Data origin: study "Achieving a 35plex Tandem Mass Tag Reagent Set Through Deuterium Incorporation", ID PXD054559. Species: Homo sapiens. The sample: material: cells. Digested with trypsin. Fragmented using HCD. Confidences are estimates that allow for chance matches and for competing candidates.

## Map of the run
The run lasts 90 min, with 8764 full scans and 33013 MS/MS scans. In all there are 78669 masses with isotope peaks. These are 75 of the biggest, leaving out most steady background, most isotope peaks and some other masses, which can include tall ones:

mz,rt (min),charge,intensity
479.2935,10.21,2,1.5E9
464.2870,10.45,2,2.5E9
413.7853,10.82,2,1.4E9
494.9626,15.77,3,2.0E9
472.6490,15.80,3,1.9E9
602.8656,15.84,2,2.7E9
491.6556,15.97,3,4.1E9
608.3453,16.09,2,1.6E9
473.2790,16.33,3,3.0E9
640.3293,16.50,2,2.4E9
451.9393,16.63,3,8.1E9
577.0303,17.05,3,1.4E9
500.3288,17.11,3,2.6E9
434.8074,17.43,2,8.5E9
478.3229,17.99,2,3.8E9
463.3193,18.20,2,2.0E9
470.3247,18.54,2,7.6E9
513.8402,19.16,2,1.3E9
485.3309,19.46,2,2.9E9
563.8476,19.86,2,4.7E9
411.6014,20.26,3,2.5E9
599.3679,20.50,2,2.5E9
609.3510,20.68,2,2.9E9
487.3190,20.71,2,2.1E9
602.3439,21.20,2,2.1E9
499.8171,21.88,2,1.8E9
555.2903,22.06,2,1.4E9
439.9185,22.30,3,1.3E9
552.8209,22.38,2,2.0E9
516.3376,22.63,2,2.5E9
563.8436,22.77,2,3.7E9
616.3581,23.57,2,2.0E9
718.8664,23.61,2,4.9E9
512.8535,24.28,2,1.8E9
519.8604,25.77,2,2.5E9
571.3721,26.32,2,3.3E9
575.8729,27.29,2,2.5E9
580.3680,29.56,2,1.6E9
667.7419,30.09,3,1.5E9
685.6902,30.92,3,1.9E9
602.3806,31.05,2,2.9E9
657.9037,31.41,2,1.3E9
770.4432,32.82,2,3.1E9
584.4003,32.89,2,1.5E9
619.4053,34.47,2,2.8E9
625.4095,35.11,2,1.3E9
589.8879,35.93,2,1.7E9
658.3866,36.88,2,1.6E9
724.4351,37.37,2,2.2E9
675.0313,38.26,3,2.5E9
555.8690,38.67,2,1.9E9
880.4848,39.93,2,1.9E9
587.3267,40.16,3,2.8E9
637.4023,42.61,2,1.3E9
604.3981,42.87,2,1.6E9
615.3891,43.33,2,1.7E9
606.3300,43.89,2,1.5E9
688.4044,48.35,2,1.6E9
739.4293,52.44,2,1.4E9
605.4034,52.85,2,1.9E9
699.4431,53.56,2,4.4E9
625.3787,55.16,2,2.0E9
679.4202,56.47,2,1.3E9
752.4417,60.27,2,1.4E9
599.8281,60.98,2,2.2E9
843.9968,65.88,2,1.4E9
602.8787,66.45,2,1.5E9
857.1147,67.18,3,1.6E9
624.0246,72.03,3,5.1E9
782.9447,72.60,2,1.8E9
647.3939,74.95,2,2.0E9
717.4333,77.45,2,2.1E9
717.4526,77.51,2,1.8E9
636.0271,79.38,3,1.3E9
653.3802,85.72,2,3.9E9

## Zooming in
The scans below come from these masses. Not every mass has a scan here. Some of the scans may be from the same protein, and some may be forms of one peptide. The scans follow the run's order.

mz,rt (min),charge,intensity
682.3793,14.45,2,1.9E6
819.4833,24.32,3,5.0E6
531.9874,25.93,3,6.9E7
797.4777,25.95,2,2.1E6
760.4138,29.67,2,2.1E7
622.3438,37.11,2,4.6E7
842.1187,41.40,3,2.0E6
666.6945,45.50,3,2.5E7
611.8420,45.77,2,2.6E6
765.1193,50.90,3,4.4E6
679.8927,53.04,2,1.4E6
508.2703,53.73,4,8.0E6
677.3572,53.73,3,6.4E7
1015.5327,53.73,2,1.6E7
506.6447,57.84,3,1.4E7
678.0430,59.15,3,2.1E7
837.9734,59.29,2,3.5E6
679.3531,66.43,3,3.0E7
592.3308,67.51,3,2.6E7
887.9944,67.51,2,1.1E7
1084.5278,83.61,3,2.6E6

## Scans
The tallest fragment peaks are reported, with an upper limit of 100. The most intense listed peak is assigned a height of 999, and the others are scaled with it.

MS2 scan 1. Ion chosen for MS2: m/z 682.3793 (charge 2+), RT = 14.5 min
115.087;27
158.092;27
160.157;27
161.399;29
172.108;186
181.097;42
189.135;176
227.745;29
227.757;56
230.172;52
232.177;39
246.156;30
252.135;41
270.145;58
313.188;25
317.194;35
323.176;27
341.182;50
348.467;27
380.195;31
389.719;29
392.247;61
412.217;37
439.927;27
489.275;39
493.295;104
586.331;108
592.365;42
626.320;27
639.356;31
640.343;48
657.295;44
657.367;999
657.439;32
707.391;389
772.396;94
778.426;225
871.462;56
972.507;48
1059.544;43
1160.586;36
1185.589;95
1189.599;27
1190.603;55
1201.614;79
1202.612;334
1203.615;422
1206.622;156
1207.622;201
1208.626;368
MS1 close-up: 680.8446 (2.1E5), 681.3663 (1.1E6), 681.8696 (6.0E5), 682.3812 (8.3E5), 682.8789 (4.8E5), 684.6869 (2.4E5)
What it could be: {"[+304.2071]-STVDAPTAAGR[+14.0157]": "high"}
Peak identities: y1-17 at 172.108; y1 at 189.135; y2 at 246.156; internal-APT-18 at 252.135; internal-APT at 270.145; y3 at 317.194; internal-APTA at 341.182; b1 at 392.247; y5 at 489.275; b2 at 493.295; y6 at 586.331; b3 at 592.365; y7-18 at 639.356; y7-17 at 640.343; y7 at 657.367; b4 at 707.391; y8 at 772.396; b5 at 778.426; y9 at 871.462; y10 at 972.507

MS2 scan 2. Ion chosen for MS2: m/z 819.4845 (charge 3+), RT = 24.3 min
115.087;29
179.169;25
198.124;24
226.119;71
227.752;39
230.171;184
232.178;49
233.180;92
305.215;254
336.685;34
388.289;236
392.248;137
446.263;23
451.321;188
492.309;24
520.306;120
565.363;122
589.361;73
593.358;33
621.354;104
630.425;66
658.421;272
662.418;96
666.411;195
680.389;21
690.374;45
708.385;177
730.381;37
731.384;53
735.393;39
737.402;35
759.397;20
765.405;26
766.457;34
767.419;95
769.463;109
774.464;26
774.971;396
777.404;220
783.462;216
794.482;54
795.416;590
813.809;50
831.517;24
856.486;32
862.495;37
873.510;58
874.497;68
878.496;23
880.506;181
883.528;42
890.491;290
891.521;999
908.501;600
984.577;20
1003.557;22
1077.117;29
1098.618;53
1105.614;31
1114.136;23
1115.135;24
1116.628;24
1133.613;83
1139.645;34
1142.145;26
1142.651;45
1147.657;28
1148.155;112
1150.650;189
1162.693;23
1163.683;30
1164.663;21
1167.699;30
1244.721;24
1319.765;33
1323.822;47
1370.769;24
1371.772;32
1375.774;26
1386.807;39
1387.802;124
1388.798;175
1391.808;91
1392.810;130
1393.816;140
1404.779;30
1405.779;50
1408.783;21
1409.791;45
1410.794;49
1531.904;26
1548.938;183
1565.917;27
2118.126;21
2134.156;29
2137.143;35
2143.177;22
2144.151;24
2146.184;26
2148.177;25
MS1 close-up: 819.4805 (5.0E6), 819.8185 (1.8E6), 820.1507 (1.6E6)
What it could be: {"[+304.2071]-SQTSSIPQK[+304.2071]PQTNK[+304.2071]": "very high"}
Peak identities: internal-PQ-28 at 198.124; internal-PQ at 226.119; intact tag at 305.215; b1 at 392.248; y5^2 at 446.263; y1 at 451.321; a2 at 492.309; b2 at 520.306; y2 at 565.363; a3 at 593.358; b3 at 621.354; internal-PQK[+304.2071] at 658.421; y6^2 at 662.418; y3 at 666.411; a4 at 680.389; b4-18 at 690.374; b4 at 708.385; y8-17^2 at 766.457; a5 at 767.419; y8^2 at 774.971; b5-18 at 777.404; b9^2 at 783.462; b5 at 795.416; p-17^3 at 813.809; y9^2 at 831.517; y5-18 at 873.510; y5-17 at 874.497; a6 at 880.506; internal-PQK[+304.2071]PQ at 883.528; b6-18 at 890.491; y5 at 891.521; b6 at 908.501; internal-PQK[+304.2071]PQT at 984.577; b13^2 at 1003.557; a8 at 1105.614; b8 at 1133.613; y6 at 1323.822; y8-17 at 1531.904; y8 at 1548.938; b9 at 1565.917

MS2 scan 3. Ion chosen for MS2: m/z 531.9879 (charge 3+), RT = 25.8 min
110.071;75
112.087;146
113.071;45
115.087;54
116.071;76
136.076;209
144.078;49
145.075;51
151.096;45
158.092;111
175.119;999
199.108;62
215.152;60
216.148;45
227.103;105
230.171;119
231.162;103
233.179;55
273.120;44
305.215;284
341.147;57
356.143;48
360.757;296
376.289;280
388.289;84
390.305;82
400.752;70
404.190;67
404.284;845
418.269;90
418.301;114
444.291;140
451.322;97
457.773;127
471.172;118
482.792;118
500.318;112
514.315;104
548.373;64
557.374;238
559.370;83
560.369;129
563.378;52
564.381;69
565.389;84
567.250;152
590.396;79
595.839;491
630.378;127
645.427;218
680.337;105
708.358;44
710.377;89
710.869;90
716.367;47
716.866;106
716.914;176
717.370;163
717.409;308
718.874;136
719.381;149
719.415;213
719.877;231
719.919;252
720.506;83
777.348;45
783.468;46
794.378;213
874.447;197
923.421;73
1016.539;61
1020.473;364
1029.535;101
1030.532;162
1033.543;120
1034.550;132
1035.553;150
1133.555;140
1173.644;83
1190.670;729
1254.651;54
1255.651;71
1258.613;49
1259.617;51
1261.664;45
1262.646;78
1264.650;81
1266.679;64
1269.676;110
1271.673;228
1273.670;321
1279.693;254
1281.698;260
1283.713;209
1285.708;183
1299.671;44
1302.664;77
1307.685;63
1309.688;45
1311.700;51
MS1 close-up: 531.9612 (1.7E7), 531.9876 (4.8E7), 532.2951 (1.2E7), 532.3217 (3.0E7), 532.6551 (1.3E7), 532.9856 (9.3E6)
What it could be: {"[+304.2071]-VPEEDLK[+304.2071]R": "very high"}
Peak identities: Imm-R-17 at 112.087; y1-17 at 158.092; y1 at 175.119; intact tag at 305.215; internal-PEE at 356.143; y3^2 at 360.757; a1 at 376.289; b1 at 404.284; y4^2 at 418.269; internal-PEED at 471.172; y5^2 at 482.792; y2-17 at 590.396; y7^2 at 595.839; b3 at 630.378; y3 at 720.506; b5 at 874.447; y7-17 at 1173.644; y7 at 1190.670

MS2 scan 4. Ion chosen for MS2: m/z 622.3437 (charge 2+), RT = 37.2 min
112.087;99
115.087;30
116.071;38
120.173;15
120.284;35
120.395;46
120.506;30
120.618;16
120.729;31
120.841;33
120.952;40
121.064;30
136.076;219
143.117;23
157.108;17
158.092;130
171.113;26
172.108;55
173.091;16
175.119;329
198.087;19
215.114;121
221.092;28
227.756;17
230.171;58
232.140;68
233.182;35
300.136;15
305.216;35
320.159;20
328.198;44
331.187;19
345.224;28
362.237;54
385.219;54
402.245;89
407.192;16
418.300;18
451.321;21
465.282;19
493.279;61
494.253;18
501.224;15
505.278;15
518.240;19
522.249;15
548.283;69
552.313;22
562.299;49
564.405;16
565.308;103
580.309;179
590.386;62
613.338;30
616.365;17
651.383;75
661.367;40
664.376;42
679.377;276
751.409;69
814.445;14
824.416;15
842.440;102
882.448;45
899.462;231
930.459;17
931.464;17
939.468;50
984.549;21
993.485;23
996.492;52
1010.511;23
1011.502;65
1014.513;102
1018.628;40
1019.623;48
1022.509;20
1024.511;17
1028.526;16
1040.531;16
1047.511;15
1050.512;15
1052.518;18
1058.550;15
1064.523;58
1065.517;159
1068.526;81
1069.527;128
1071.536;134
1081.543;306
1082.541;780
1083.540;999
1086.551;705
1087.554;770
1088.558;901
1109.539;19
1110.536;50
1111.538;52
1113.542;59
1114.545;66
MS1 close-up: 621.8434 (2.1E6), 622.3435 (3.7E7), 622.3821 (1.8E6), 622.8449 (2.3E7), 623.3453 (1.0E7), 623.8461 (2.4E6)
What it could be: {"[+304.2071]-GMSVYGLGR": "very high"}
Peak identities: Imm-R-17 at 112.087; Imm-Y at 136.076; y1-18 at 157.108; y1-17 at 158.092; y1 at 175.119; y2-17 at 215.114; y2 at 232.140; intact tag at 305.216; internal-VYG at 320.159; y3-17 at 328.198; y3 at 345.224; b1 at 362.237; y4-17 at 385.219; y4 at 402.245; internal-SVYG at 407.192; a2 at 465.282; b2 at 493.279; y5-17 at 548.283; a3 at 552.313; b3-18 at 562.299; y5 at 565.308; b3 at 580.309; p-18^2 at 613.338; a4 at 651.383; b4-18 at 661.367; y6 at 664.376; b4 at 679.377; y7 at 751.409; a5 at 814.445; b5 at 842.440; y8 at 882.448; b6 at 899.462

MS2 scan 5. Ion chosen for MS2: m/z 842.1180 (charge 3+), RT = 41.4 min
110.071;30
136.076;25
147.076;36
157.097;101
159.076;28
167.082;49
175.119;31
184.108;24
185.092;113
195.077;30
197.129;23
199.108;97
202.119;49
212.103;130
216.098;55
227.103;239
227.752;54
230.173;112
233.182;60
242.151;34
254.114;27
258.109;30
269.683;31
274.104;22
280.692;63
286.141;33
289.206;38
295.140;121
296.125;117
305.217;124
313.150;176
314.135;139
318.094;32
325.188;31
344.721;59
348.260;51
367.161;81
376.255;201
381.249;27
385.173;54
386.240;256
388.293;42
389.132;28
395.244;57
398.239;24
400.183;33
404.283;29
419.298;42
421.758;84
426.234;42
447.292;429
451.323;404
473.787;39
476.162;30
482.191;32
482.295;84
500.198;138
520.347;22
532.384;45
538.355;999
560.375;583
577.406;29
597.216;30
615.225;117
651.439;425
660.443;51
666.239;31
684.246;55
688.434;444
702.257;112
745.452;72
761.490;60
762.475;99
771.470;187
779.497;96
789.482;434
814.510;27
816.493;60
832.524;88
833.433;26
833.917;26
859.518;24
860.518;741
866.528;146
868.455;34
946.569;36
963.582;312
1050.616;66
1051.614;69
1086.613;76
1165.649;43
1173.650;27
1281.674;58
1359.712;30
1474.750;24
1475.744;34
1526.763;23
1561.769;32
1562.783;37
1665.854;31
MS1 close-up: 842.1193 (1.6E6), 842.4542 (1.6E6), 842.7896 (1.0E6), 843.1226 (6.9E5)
What it could be: {"[+304.2071]-AALQTAPESADDSPSQLSK[+304.2071]": "very high"}
Peak identities: internal-SP-28 at 157.097; internal-SA at 159.076; internal-SP-18 at 167.082; internal-SP at 185.092; internal-PE-28 at 199.108; internal-SQ at 216.098; internal-PE at 227.103; internal-LQ at 242.151; y2^2 at 269.683; internal-SAD at 274.104; internal-PSQ-18 at 295.140; internal-PES-18 at 296.125; intact tag at 305.217; internal-PSQ at 313.150; internal-PES at 314.135; internal-DDS at 318.094; a1 at 348.260; b1 at 376.255; y4-18^2 at 381.249; internal-APES at 385.173; internal-SADD at 389.132; internal-SPSQ at 400.183; a2 at 419.298; internal-PSQL at 426.234; b2 at 447.292; y1 at 451.323; y6-17^2 at 473.787; y6^2 at 482.295; internal-PESAD at 500.198; y2-18 at 520.347; a3 at 532.384; y2 at 538.355; b3 at 560.375; internal-PESADD at 615.225; y3 at 651.439; a4 at 660.443; b4 at 688.434; y4-18 at 761.490; y4-17 at 762.475; b5-18 at 771.470; y4 at 779.497; b5 at 789.482; a6 at 832.524; b6 at 860.518; y5 at 866.528; y6 at 963.582; y7 at 1050.616; y7 13C at 1051.614; b8 at 1086.613; y8 at 1165.649; b9 at 1173.650; b11 at 1359.712; b12 at 1474.750; b12 13C at 1475.744; b13 at 1561.769; b13 13C at 1562.783

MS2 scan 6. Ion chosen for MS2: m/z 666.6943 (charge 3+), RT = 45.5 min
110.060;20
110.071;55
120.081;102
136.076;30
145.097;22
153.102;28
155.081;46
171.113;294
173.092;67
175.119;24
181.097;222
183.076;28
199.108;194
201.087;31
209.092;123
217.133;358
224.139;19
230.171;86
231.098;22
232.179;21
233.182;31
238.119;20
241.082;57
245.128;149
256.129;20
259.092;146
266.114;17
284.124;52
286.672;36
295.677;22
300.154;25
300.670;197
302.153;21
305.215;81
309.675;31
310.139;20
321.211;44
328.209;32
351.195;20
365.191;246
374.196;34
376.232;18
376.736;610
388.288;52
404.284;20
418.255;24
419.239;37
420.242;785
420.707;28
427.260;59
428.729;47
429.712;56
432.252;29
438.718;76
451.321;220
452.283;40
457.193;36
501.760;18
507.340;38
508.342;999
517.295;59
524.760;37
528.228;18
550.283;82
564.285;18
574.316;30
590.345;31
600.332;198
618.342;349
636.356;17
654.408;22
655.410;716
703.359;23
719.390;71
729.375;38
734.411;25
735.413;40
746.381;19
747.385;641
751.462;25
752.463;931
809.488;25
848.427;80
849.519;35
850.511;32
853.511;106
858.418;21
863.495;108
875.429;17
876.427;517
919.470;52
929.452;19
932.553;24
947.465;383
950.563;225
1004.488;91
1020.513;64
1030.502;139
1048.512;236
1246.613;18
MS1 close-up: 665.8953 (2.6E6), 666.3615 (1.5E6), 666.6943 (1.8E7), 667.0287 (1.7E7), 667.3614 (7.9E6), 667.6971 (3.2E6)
What it could be: {"[+304.2071]-DPTEEATPTPFGK[+304.2071]": "very high"}
Peak identities: Imm-F at 120.081; internal-AT-28 at 145.097; internal-AT-18 at 155.081; internal-PT-28 at 171.113; internal-AT at 173.092; internal-PT-18 at 181.097; internal-EA-18 at 183.076; internal-PT at 199.108; internal-EA at 201.087; internal-PF-28 at 217.133; internal-TE at 231.098; internal-EE-18 at 241.082; internal-PF at 245.128; internal-EE at 259.092; internal-TPT at 300.154; internal-PFG at 302.153; intact tag at 305.215; y3^2 at 328.209; y4^2 at 376.736; y5-18^2 at 418.255; b1 at 420.242; y5^2 at 427.260; y1 at 451.321; internal-PTEE at 457.193; y2 at 508.342; b2 at 517.295; internal-PTEEA at 528.228; a3 at 590.345; b3-18 at 600.332; b3 at 618.342; y3 at 655.410; a4 at 719.390; b4-18 at 729.375; b4 at 747.385; y4 at 752.463; a5 at 848.427; y5 at 853.511; b5-18 at 858.418; b5 at 876.427; a6 at 919.470; b6-18 at 929.452; y6-18 at 932.553; b6 at 947.465; y6 at 950.563; a7 at 1020.513; b7-18 at 1030.502; b7 at 1048.512; b9 at 1246.613

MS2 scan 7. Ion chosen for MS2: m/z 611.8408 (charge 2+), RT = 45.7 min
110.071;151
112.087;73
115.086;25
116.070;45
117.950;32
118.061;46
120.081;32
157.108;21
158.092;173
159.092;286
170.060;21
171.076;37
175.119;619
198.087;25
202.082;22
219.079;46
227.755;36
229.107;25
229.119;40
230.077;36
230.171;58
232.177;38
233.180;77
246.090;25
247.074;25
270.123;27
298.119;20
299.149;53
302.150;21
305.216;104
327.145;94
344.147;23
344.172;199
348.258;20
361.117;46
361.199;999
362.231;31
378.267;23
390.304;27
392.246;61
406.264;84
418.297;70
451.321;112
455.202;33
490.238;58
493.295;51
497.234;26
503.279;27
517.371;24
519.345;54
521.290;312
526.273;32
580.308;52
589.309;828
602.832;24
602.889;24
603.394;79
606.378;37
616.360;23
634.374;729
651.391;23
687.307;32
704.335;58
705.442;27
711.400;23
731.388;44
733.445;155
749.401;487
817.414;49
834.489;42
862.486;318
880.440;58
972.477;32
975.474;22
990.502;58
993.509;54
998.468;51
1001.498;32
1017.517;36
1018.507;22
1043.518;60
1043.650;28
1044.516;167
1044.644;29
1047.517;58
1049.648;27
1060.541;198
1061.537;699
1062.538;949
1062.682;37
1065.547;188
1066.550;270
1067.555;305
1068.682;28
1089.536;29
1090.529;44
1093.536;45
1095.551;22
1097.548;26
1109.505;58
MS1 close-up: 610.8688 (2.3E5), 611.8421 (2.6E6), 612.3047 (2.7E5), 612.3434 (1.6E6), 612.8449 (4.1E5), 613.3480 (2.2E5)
What it could be: {"[+304.2071]-TLDVEWR": "very high"}
Peak identities: Imm-R-17 at 112.087; y1-18 at 157.108; y1-17 at 158.092; Imm-W at 159.092; y1 at 175.119; internal-LD at 229.119; intact tag at 305.216; internal-DVE at 344.147; y2-17 at 344.172; y2 at 361.199; a1 at 378.267; b1 at 406.264; y3 at 490.238; b2 at 519.345; y4 at 589.309; p-18^2 at 602.832; a3 at 606.378; b3-18 at 616.360; b3 at 634.374; y5-17 at 687.307; y5 at 704.335; a4 at 705.442; b4 at 733.445; y6 at 817.414; a5 at 834.489; b5 at 862.486

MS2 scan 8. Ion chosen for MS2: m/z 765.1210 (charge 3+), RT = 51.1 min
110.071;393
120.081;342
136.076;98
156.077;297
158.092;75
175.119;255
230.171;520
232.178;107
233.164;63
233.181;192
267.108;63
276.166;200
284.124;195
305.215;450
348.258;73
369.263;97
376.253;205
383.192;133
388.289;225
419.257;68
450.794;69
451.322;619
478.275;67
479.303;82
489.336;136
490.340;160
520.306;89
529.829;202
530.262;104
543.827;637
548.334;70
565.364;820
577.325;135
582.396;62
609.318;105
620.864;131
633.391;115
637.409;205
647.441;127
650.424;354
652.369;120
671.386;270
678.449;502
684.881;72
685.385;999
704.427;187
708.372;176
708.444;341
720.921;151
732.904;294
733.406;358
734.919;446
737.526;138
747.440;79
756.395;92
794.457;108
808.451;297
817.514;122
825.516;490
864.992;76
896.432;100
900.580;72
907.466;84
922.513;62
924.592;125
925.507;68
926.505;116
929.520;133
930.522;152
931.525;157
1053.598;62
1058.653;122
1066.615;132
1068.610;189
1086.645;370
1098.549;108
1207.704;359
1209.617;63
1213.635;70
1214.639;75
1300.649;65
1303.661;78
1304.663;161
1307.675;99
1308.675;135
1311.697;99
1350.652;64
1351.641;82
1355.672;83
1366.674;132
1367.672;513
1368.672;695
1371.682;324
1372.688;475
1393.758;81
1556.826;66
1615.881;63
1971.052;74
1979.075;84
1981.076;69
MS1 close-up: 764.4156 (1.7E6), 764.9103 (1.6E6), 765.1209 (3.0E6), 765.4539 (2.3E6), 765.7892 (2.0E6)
What it could be: {"[+304.2071]-K[+304.2071]YGEPGEVFINK[+304.2071]": "very high"}
Peak identities: Imm-F at 120.081; Imm-Y at 136.076; internal-GEP at 284.124; intact tag at 305.215; b1^2 at 369.263; internal-PGEV at 383.192; b2^2 at 450.794; y1 at 451.322; b3^2 at 479.303; internal-PGEVF at 530.262; b4^2 at 543.827; y2-17 at 548.334; y2 at 565.364; b6^2 at 620.864; y3 at 678.449; b7^2 at 685.385; b8^2 at 734.919; b9^2 at 808.451; y4 at 825.516; b10^2 at 864.992; b2 at 900.580; y5 at 924.592; a4 at 1058.653; b4 at 1086.645; y8 at 1207.704; y10 at 1393.758; y11 at 1556.826

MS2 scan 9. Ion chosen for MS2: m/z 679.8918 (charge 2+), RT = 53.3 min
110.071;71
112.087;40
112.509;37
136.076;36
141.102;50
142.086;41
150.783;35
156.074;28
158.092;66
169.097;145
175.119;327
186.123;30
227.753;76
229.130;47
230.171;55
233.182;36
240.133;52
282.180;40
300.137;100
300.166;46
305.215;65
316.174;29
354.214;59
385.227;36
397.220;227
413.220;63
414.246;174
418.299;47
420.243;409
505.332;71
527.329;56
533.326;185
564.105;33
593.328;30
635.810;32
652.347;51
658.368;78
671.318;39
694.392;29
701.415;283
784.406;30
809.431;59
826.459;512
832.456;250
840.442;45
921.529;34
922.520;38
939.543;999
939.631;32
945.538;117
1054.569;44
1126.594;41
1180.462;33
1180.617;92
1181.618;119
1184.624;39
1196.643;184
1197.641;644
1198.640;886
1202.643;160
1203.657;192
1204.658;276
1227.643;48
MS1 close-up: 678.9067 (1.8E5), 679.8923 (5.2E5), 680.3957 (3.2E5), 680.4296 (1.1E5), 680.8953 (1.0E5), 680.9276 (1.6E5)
What it could be: {"[+304.2071]-DIPAMLPAAR": "very high"}
Peak identities: Imm-R-17 at 112.087; internal-PA-28 at 141.102; y1-17 at 158.092; internal-PA at 169.097; y1 at 175.119; y2-17 at 229.130; internal-PAA at 240.133; internal-IPA at 282.180; internal-PAM at 300.137; y3-17 at 300.166; intact tag at 305.215; y4-17 at 397.220; internal-IPAM at 413.220; y4 at 414.246; b1 at 420.243; a2 at 505.332; y5 at 527.329; b2 at 533.326; y6 at 658.368; b4 at 701.415; y8-17 at 809.431; y8 at 826.459; b5 at 832.456; y9-17 at 922.520; y9 at 939.543; b6 at 945.538

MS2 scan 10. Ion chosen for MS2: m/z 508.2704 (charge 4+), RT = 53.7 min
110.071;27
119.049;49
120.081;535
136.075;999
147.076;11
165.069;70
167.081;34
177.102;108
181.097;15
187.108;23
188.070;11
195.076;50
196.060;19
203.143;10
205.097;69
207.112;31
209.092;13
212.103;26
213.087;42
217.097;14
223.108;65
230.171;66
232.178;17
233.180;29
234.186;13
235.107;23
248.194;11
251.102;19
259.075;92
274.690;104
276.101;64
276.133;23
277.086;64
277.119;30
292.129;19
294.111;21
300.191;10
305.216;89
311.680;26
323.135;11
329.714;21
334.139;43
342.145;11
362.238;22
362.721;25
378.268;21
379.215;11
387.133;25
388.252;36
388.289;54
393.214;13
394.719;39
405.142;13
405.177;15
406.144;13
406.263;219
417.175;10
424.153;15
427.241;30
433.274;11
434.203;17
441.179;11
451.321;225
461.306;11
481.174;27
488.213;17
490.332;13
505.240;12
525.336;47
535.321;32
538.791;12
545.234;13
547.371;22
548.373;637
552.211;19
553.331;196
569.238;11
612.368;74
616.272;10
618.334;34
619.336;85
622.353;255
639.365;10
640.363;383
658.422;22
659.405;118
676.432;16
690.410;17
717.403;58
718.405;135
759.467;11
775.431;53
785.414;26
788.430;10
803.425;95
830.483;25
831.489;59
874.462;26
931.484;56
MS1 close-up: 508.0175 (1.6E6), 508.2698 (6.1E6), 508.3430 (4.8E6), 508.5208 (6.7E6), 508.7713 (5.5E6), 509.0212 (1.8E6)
What it could be: {"[+304.2071]-TFSYAGFEM[+15.9949]QPK[+304.2071]": "very high"}
Peak identities: Imm-F at 120.081; Imm-Y at 136.075; internal-GF-28 at 177.102; internal-GF at 205.097; internal-FS-28 at 207.112; internal-FS-18 at 217.097; internal-SY-28 at 223.108; internal-FS at 235.107; internal-SY at 251.102; internal-EM[+15.9949]-18 at 259.075; y2^2 at 274.690; internal-M[+15.9949]Q at 276.101; internal-AGF at 276.133; internal-EM[+15.9949] at 277.086; internal-FE at 277.119; internal-YAG at 292.129; intact tag at 305.216; internal-GFE at 334.139; a1 at 378.268; internal-EM[+15.9949]Q-18 at 387.133; internal-EM[+15.9949]Q at 405.142; internal-AGFE at 405.177; internal-FEM[+15.9949]-18 at 406.144; b1 at 406.263; internal-FEM[+15.9949] at 424.153; y1 at 451.321; internal-GFEM[+15.9949] at 481.174; a2 at 525.336; b2-18 at 535.321; y2 at 548.373; internal-FEM[+15.9949]Q at 552.211; b2 at 553.331; a3 at 612.368; b3-18 at 622.353; b3 at 640.363; y3-18 at 658.422; y3-17 at 659.405; y3 at 676.432; y4-64 at 759.467; a4 at 775.431; b4-18 at 785.414; b4 at 803.425; b5 at 874.462; b6 at 931.484

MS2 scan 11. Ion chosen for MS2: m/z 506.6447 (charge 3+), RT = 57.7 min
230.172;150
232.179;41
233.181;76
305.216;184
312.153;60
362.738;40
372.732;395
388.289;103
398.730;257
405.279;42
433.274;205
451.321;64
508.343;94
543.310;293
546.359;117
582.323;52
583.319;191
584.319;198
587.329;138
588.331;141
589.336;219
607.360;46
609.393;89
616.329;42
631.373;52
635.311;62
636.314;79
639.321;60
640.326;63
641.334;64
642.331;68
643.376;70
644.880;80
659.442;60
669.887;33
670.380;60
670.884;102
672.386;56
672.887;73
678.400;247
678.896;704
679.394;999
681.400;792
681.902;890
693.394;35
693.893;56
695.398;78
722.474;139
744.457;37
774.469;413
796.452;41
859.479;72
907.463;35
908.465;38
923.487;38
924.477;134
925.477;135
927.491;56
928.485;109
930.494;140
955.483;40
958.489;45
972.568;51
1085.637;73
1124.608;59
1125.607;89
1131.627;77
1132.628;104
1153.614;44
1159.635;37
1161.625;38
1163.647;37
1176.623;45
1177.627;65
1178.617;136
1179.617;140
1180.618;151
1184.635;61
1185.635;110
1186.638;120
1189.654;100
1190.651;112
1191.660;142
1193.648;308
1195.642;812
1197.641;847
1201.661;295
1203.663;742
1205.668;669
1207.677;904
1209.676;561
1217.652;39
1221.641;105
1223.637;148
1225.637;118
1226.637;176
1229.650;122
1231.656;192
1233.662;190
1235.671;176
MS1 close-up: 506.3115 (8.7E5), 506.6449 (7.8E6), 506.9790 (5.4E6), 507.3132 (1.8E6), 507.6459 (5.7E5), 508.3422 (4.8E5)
What it could be: {"[+304.2071]-QLIDITGK[+304.2071] with a sodium ion in place of a proton (+21.982 Da); the site is not settled": "low"}
Peak identities: intact tag at 305.216; a1 at 405.279; b1 at 433.274; y1 at 451.321; y2 at 508.343; b2 at 546.359; y3 at 609.393; b3 at 659.442; y4 at 722.474; b4 at 796.452; y5 at 859.479; y6 at 972.568

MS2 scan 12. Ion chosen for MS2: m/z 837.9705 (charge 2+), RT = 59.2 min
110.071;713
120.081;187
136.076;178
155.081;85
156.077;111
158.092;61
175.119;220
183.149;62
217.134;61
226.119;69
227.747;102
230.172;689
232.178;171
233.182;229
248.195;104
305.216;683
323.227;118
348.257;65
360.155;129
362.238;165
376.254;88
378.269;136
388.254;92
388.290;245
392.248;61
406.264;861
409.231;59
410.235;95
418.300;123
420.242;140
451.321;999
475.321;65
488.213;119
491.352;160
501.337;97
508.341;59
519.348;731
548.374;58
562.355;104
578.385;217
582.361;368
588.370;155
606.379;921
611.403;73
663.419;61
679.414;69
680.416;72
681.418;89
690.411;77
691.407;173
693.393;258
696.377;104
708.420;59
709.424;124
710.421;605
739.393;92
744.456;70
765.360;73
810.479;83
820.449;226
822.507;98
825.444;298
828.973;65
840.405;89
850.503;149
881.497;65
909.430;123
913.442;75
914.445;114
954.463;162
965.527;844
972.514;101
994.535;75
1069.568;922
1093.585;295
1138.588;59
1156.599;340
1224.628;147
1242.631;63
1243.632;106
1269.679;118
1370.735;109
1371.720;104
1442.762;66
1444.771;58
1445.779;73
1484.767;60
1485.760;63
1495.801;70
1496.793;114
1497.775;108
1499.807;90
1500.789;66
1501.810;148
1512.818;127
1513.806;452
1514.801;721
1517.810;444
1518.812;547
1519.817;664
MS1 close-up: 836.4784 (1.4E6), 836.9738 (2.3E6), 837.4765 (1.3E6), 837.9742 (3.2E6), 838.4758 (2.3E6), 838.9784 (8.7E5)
What it could be: {"[+304.2071]-TLSPFDQMK[+304.2071]": "very high"}
Peak identities: Imm-F at 120.081; intact tag at 305.216; internal-PFD at 360.155; a1 at 378.269; b1 at 406.264; y1 at 451.321; internal-PFDQ at 488.213; a2 at 491.352; b2-18 at 501.337; b2 at 519.348; a3 at 578.385; y2 at 582.361; b3-18 at 588.370; b3 at 606.379; y3-17 at 693.393; y3 at 710.421; a5 at 822.507; y4 at 825.444; p-18^2 at 828.973; b5 at 850.503; b6 at 965.527; y5 at 972.514; y6 at 1069.568; b7 at 1093.585; y7-18 at 1138.588; y7 at 1156.599; b8 at 1224.628; y8 at 1269.679

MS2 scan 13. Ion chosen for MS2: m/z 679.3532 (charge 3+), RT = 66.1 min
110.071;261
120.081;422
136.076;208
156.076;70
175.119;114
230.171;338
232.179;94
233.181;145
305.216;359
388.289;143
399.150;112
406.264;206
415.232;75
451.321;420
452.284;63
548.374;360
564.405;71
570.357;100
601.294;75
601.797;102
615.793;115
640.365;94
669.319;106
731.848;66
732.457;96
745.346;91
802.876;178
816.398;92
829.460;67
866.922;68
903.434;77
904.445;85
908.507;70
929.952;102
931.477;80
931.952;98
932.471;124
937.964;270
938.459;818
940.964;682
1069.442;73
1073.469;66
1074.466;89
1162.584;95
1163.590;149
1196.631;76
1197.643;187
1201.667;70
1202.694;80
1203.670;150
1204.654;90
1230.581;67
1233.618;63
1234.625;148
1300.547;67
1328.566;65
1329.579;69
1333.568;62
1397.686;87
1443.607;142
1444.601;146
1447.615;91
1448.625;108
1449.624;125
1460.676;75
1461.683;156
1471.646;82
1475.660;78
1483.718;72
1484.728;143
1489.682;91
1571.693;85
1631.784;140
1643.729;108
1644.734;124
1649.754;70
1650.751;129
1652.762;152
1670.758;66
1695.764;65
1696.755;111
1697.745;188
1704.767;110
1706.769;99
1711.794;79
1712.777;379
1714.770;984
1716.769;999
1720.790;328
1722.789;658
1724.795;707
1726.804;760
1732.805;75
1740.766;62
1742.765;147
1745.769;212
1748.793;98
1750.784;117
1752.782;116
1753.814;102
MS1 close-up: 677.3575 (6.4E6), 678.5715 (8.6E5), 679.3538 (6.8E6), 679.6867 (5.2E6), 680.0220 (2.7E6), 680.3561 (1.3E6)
What it could be: unidentified

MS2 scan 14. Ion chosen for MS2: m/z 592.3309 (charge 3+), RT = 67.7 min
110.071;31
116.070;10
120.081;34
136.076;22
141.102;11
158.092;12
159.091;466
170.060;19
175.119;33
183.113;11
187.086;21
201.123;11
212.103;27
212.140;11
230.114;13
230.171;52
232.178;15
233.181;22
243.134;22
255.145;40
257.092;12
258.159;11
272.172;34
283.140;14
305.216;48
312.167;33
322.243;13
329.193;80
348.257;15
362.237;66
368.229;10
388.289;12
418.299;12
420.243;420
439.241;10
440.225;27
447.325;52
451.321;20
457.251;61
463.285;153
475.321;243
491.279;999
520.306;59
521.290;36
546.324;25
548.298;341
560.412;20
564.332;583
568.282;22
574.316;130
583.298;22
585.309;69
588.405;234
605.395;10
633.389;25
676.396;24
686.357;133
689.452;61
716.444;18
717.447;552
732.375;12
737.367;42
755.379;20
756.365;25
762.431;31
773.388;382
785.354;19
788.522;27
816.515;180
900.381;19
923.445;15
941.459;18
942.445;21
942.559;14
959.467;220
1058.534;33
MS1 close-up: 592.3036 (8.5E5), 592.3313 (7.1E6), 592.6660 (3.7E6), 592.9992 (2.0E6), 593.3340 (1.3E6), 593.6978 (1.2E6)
What it could be: {"[+304.2071]-GILEVWSTQQGPR": "very high"}
Peak identities: y1-17 at 158.092; Imm-W at 159.091; y1 at 175.119; internal-TQ-18 at 212.103; internal-TQ at 230.114; internal-LE at 243.134; y2-17 at 255.145; y2 at 272.172; internal-QGP at 283.140; intact tag at 305.216; y3-17 at 312.167; y3 at 329.193; b1 at 362.237; y4-18 at 439.241; y4-17 at 440.225; a2 at 447.325; y4 at 457.251; b2 at 475.321; a3 at 560.412; y5-17 at 568.282; y5 at 585.309; b3 at 588.405; y6 at 686.357; a4 at 689.452; b4 at 717.447; y7-18 at 755.379; y7-17 at 756.365; y7 at 773.388; a5 at 788.522; b5 at 816.515; y8-18 at 941.459; y8-17 at 942.445; y8 at 959.467; y9 at 1058.534

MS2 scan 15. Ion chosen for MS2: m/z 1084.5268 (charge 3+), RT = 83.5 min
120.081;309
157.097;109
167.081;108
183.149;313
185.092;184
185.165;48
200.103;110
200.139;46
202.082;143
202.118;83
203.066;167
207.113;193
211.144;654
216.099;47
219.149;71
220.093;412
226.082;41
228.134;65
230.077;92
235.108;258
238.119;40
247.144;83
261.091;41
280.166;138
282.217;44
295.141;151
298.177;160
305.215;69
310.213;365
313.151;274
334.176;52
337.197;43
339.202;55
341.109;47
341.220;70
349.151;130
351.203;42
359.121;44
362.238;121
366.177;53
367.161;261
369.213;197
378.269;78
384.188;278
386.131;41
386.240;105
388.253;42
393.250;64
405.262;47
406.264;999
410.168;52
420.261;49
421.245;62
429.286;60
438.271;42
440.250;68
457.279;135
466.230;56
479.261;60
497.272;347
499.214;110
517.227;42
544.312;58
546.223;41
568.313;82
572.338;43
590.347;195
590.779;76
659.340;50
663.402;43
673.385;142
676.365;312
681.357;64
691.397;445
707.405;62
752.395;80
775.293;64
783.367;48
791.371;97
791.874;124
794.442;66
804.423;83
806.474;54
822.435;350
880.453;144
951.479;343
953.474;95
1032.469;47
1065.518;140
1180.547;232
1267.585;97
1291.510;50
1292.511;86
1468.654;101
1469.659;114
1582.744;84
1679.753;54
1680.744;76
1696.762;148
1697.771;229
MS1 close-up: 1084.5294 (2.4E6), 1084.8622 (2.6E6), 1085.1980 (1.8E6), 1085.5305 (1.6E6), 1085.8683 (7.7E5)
What it could be: {"[+304.2071]-TPSTMENDSSNLDPSQAPSLAQPLVFSN": "very high"}
Peak identities: Imm-F at 120.081; y2-18 at 202.082; y2-17 at 203.066; y2 at 220.093; internal-PSL-18 at 280.166; internal-PSQ-18 at 295.141; internal-PSL at 298.177; intact tag at 305.215; internal-PLV at 310.213; internal-PSQ at 313.151; internal-VFS at 334.176; internal-QPL at 339.202; internal-END-18 at 341.109; y3-18 at 349.151; internal-END at 359.121; y3 at 367.161; internal-APSL at 369.213; a1 at 378.269; internal-PSQA at 384.188; b1 at 406.264; internal-QPLV at 438.271; internal-PLVF at 457.279; y4 at 466.230; internal-PSLAQ at 497.272; internal-PLVFS at 544.312; internal-PSTME at 546.223; b3-18 at 572.338; b3 at 590.347; y6-17 at 659.340; a4 at 663.402; b4-18 at 673.385; y6 at 676.365; b4 at 691.397; a5 at 794.442; y7 at 804.423; b5 at 822.435; b6 at 951.479; b7 at 1065.518; b8 at 1180.547; b9 at 1267.585; b11 at 1468.654; b11 13C at 1469.659; b13-17 at 1679.753; b13-17 13C at 1680.744; b13 at 1696.762; b13 13C at 1697.771

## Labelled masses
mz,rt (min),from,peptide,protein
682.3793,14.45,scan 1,[+304.2071]-STVDAPTAAGR[+14.0157],CCT7
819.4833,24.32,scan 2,[+304.2071]-SQTSSIPQK[+304.2071]PQTNK[+304.2071],UBAP2L
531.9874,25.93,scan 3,[+304.2071]-VPEEDLK[+304.2071]R,CCT7
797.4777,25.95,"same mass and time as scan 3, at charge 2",[+304.2071]-VPEEDLK[+304.2071]R,CCT7
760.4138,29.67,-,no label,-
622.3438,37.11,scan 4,[+304.2071]-GMSVYGLGR,CNN3
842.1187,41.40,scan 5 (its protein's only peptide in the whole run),[+304.2071]-AALQTAPESADDSPSQLSK[+304.2071],FOXO3 (rests on one peptide)
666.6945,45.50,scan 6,[+304.2071]-DPTEEATPTPFGK[+304.2071],RAB3GAP2
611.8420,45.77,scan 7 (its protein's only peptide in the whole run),[+304.2071]-TLDVEWR,PLXNB1 (rests on one peptide)
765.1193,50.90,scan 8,[+304.2071]-K[+304.2071]YGEPGEVFINK[+304.2071],SFPQ
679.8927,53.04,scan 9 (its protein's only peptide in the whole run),[+304.2071]-DIPAMLPAAR,YIPF3 (rests on one peptide)
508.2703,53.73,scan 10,[+304.2071]-TFSYAGFEM[+15.9949]QPK[+304.2071],CCT7
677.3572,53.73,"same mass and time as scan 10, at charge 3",[+304.2071]-TFSYAGFEM[+15.9949]QPK[+304.2071],CCT7
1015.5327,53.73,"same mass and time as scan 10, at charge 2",[+304.2071]-TFSYAGFEM[+15.9949]QPK[+304.2071],CCT7
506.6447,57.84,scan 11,[+304.2071]-QLIDITGK[+304.2071] + a sodium ion in place of a proton (+21.982 Da) (site open) (only a guess),"UBAP2L, if the peptide is right"
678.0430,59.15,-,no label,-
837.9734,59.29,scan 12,[+304.2071]-TLSPFDQMK[+304.2071],RAB3GAP2
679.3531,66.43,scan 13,no label,-
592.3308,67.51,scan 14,[+304.2071]-GILEVWSTQQGPR,RAB3GAP2
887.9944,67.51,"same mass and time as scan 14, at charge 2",[+304.2071]-GILEVWSTQQGPR,RAB3GAP2
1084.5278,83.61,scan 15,[+304.2071]-TPSTMENDSSNLDPSQAPSLAQPLVFSN,UBAP2L

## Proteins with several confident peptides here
- Scans 1, 3 and 10: 3 peptides of T-complex protein 1 subunit eta (CCT7, Q99832). These scans cover residues 219-230, 314-321 and 525-535 of its 543 residues.
- Scans 2 and 15: 2 peptides of Ubiquitin-associated protein 2-like (UBAP2L, Q14157). These scans cover residues 291-318 and 1063-1076 of its 1087 residues. Scan 11 may belong here too.
- Scans 6, 12 and 14: 3 peptides of Rab3 GTPase-activating protein non-catalytic subunit (RAB3GAP2, Q9H2M9). These scans cover residues 274-282, 473-485 and 1236-1248 of its 1393 residues.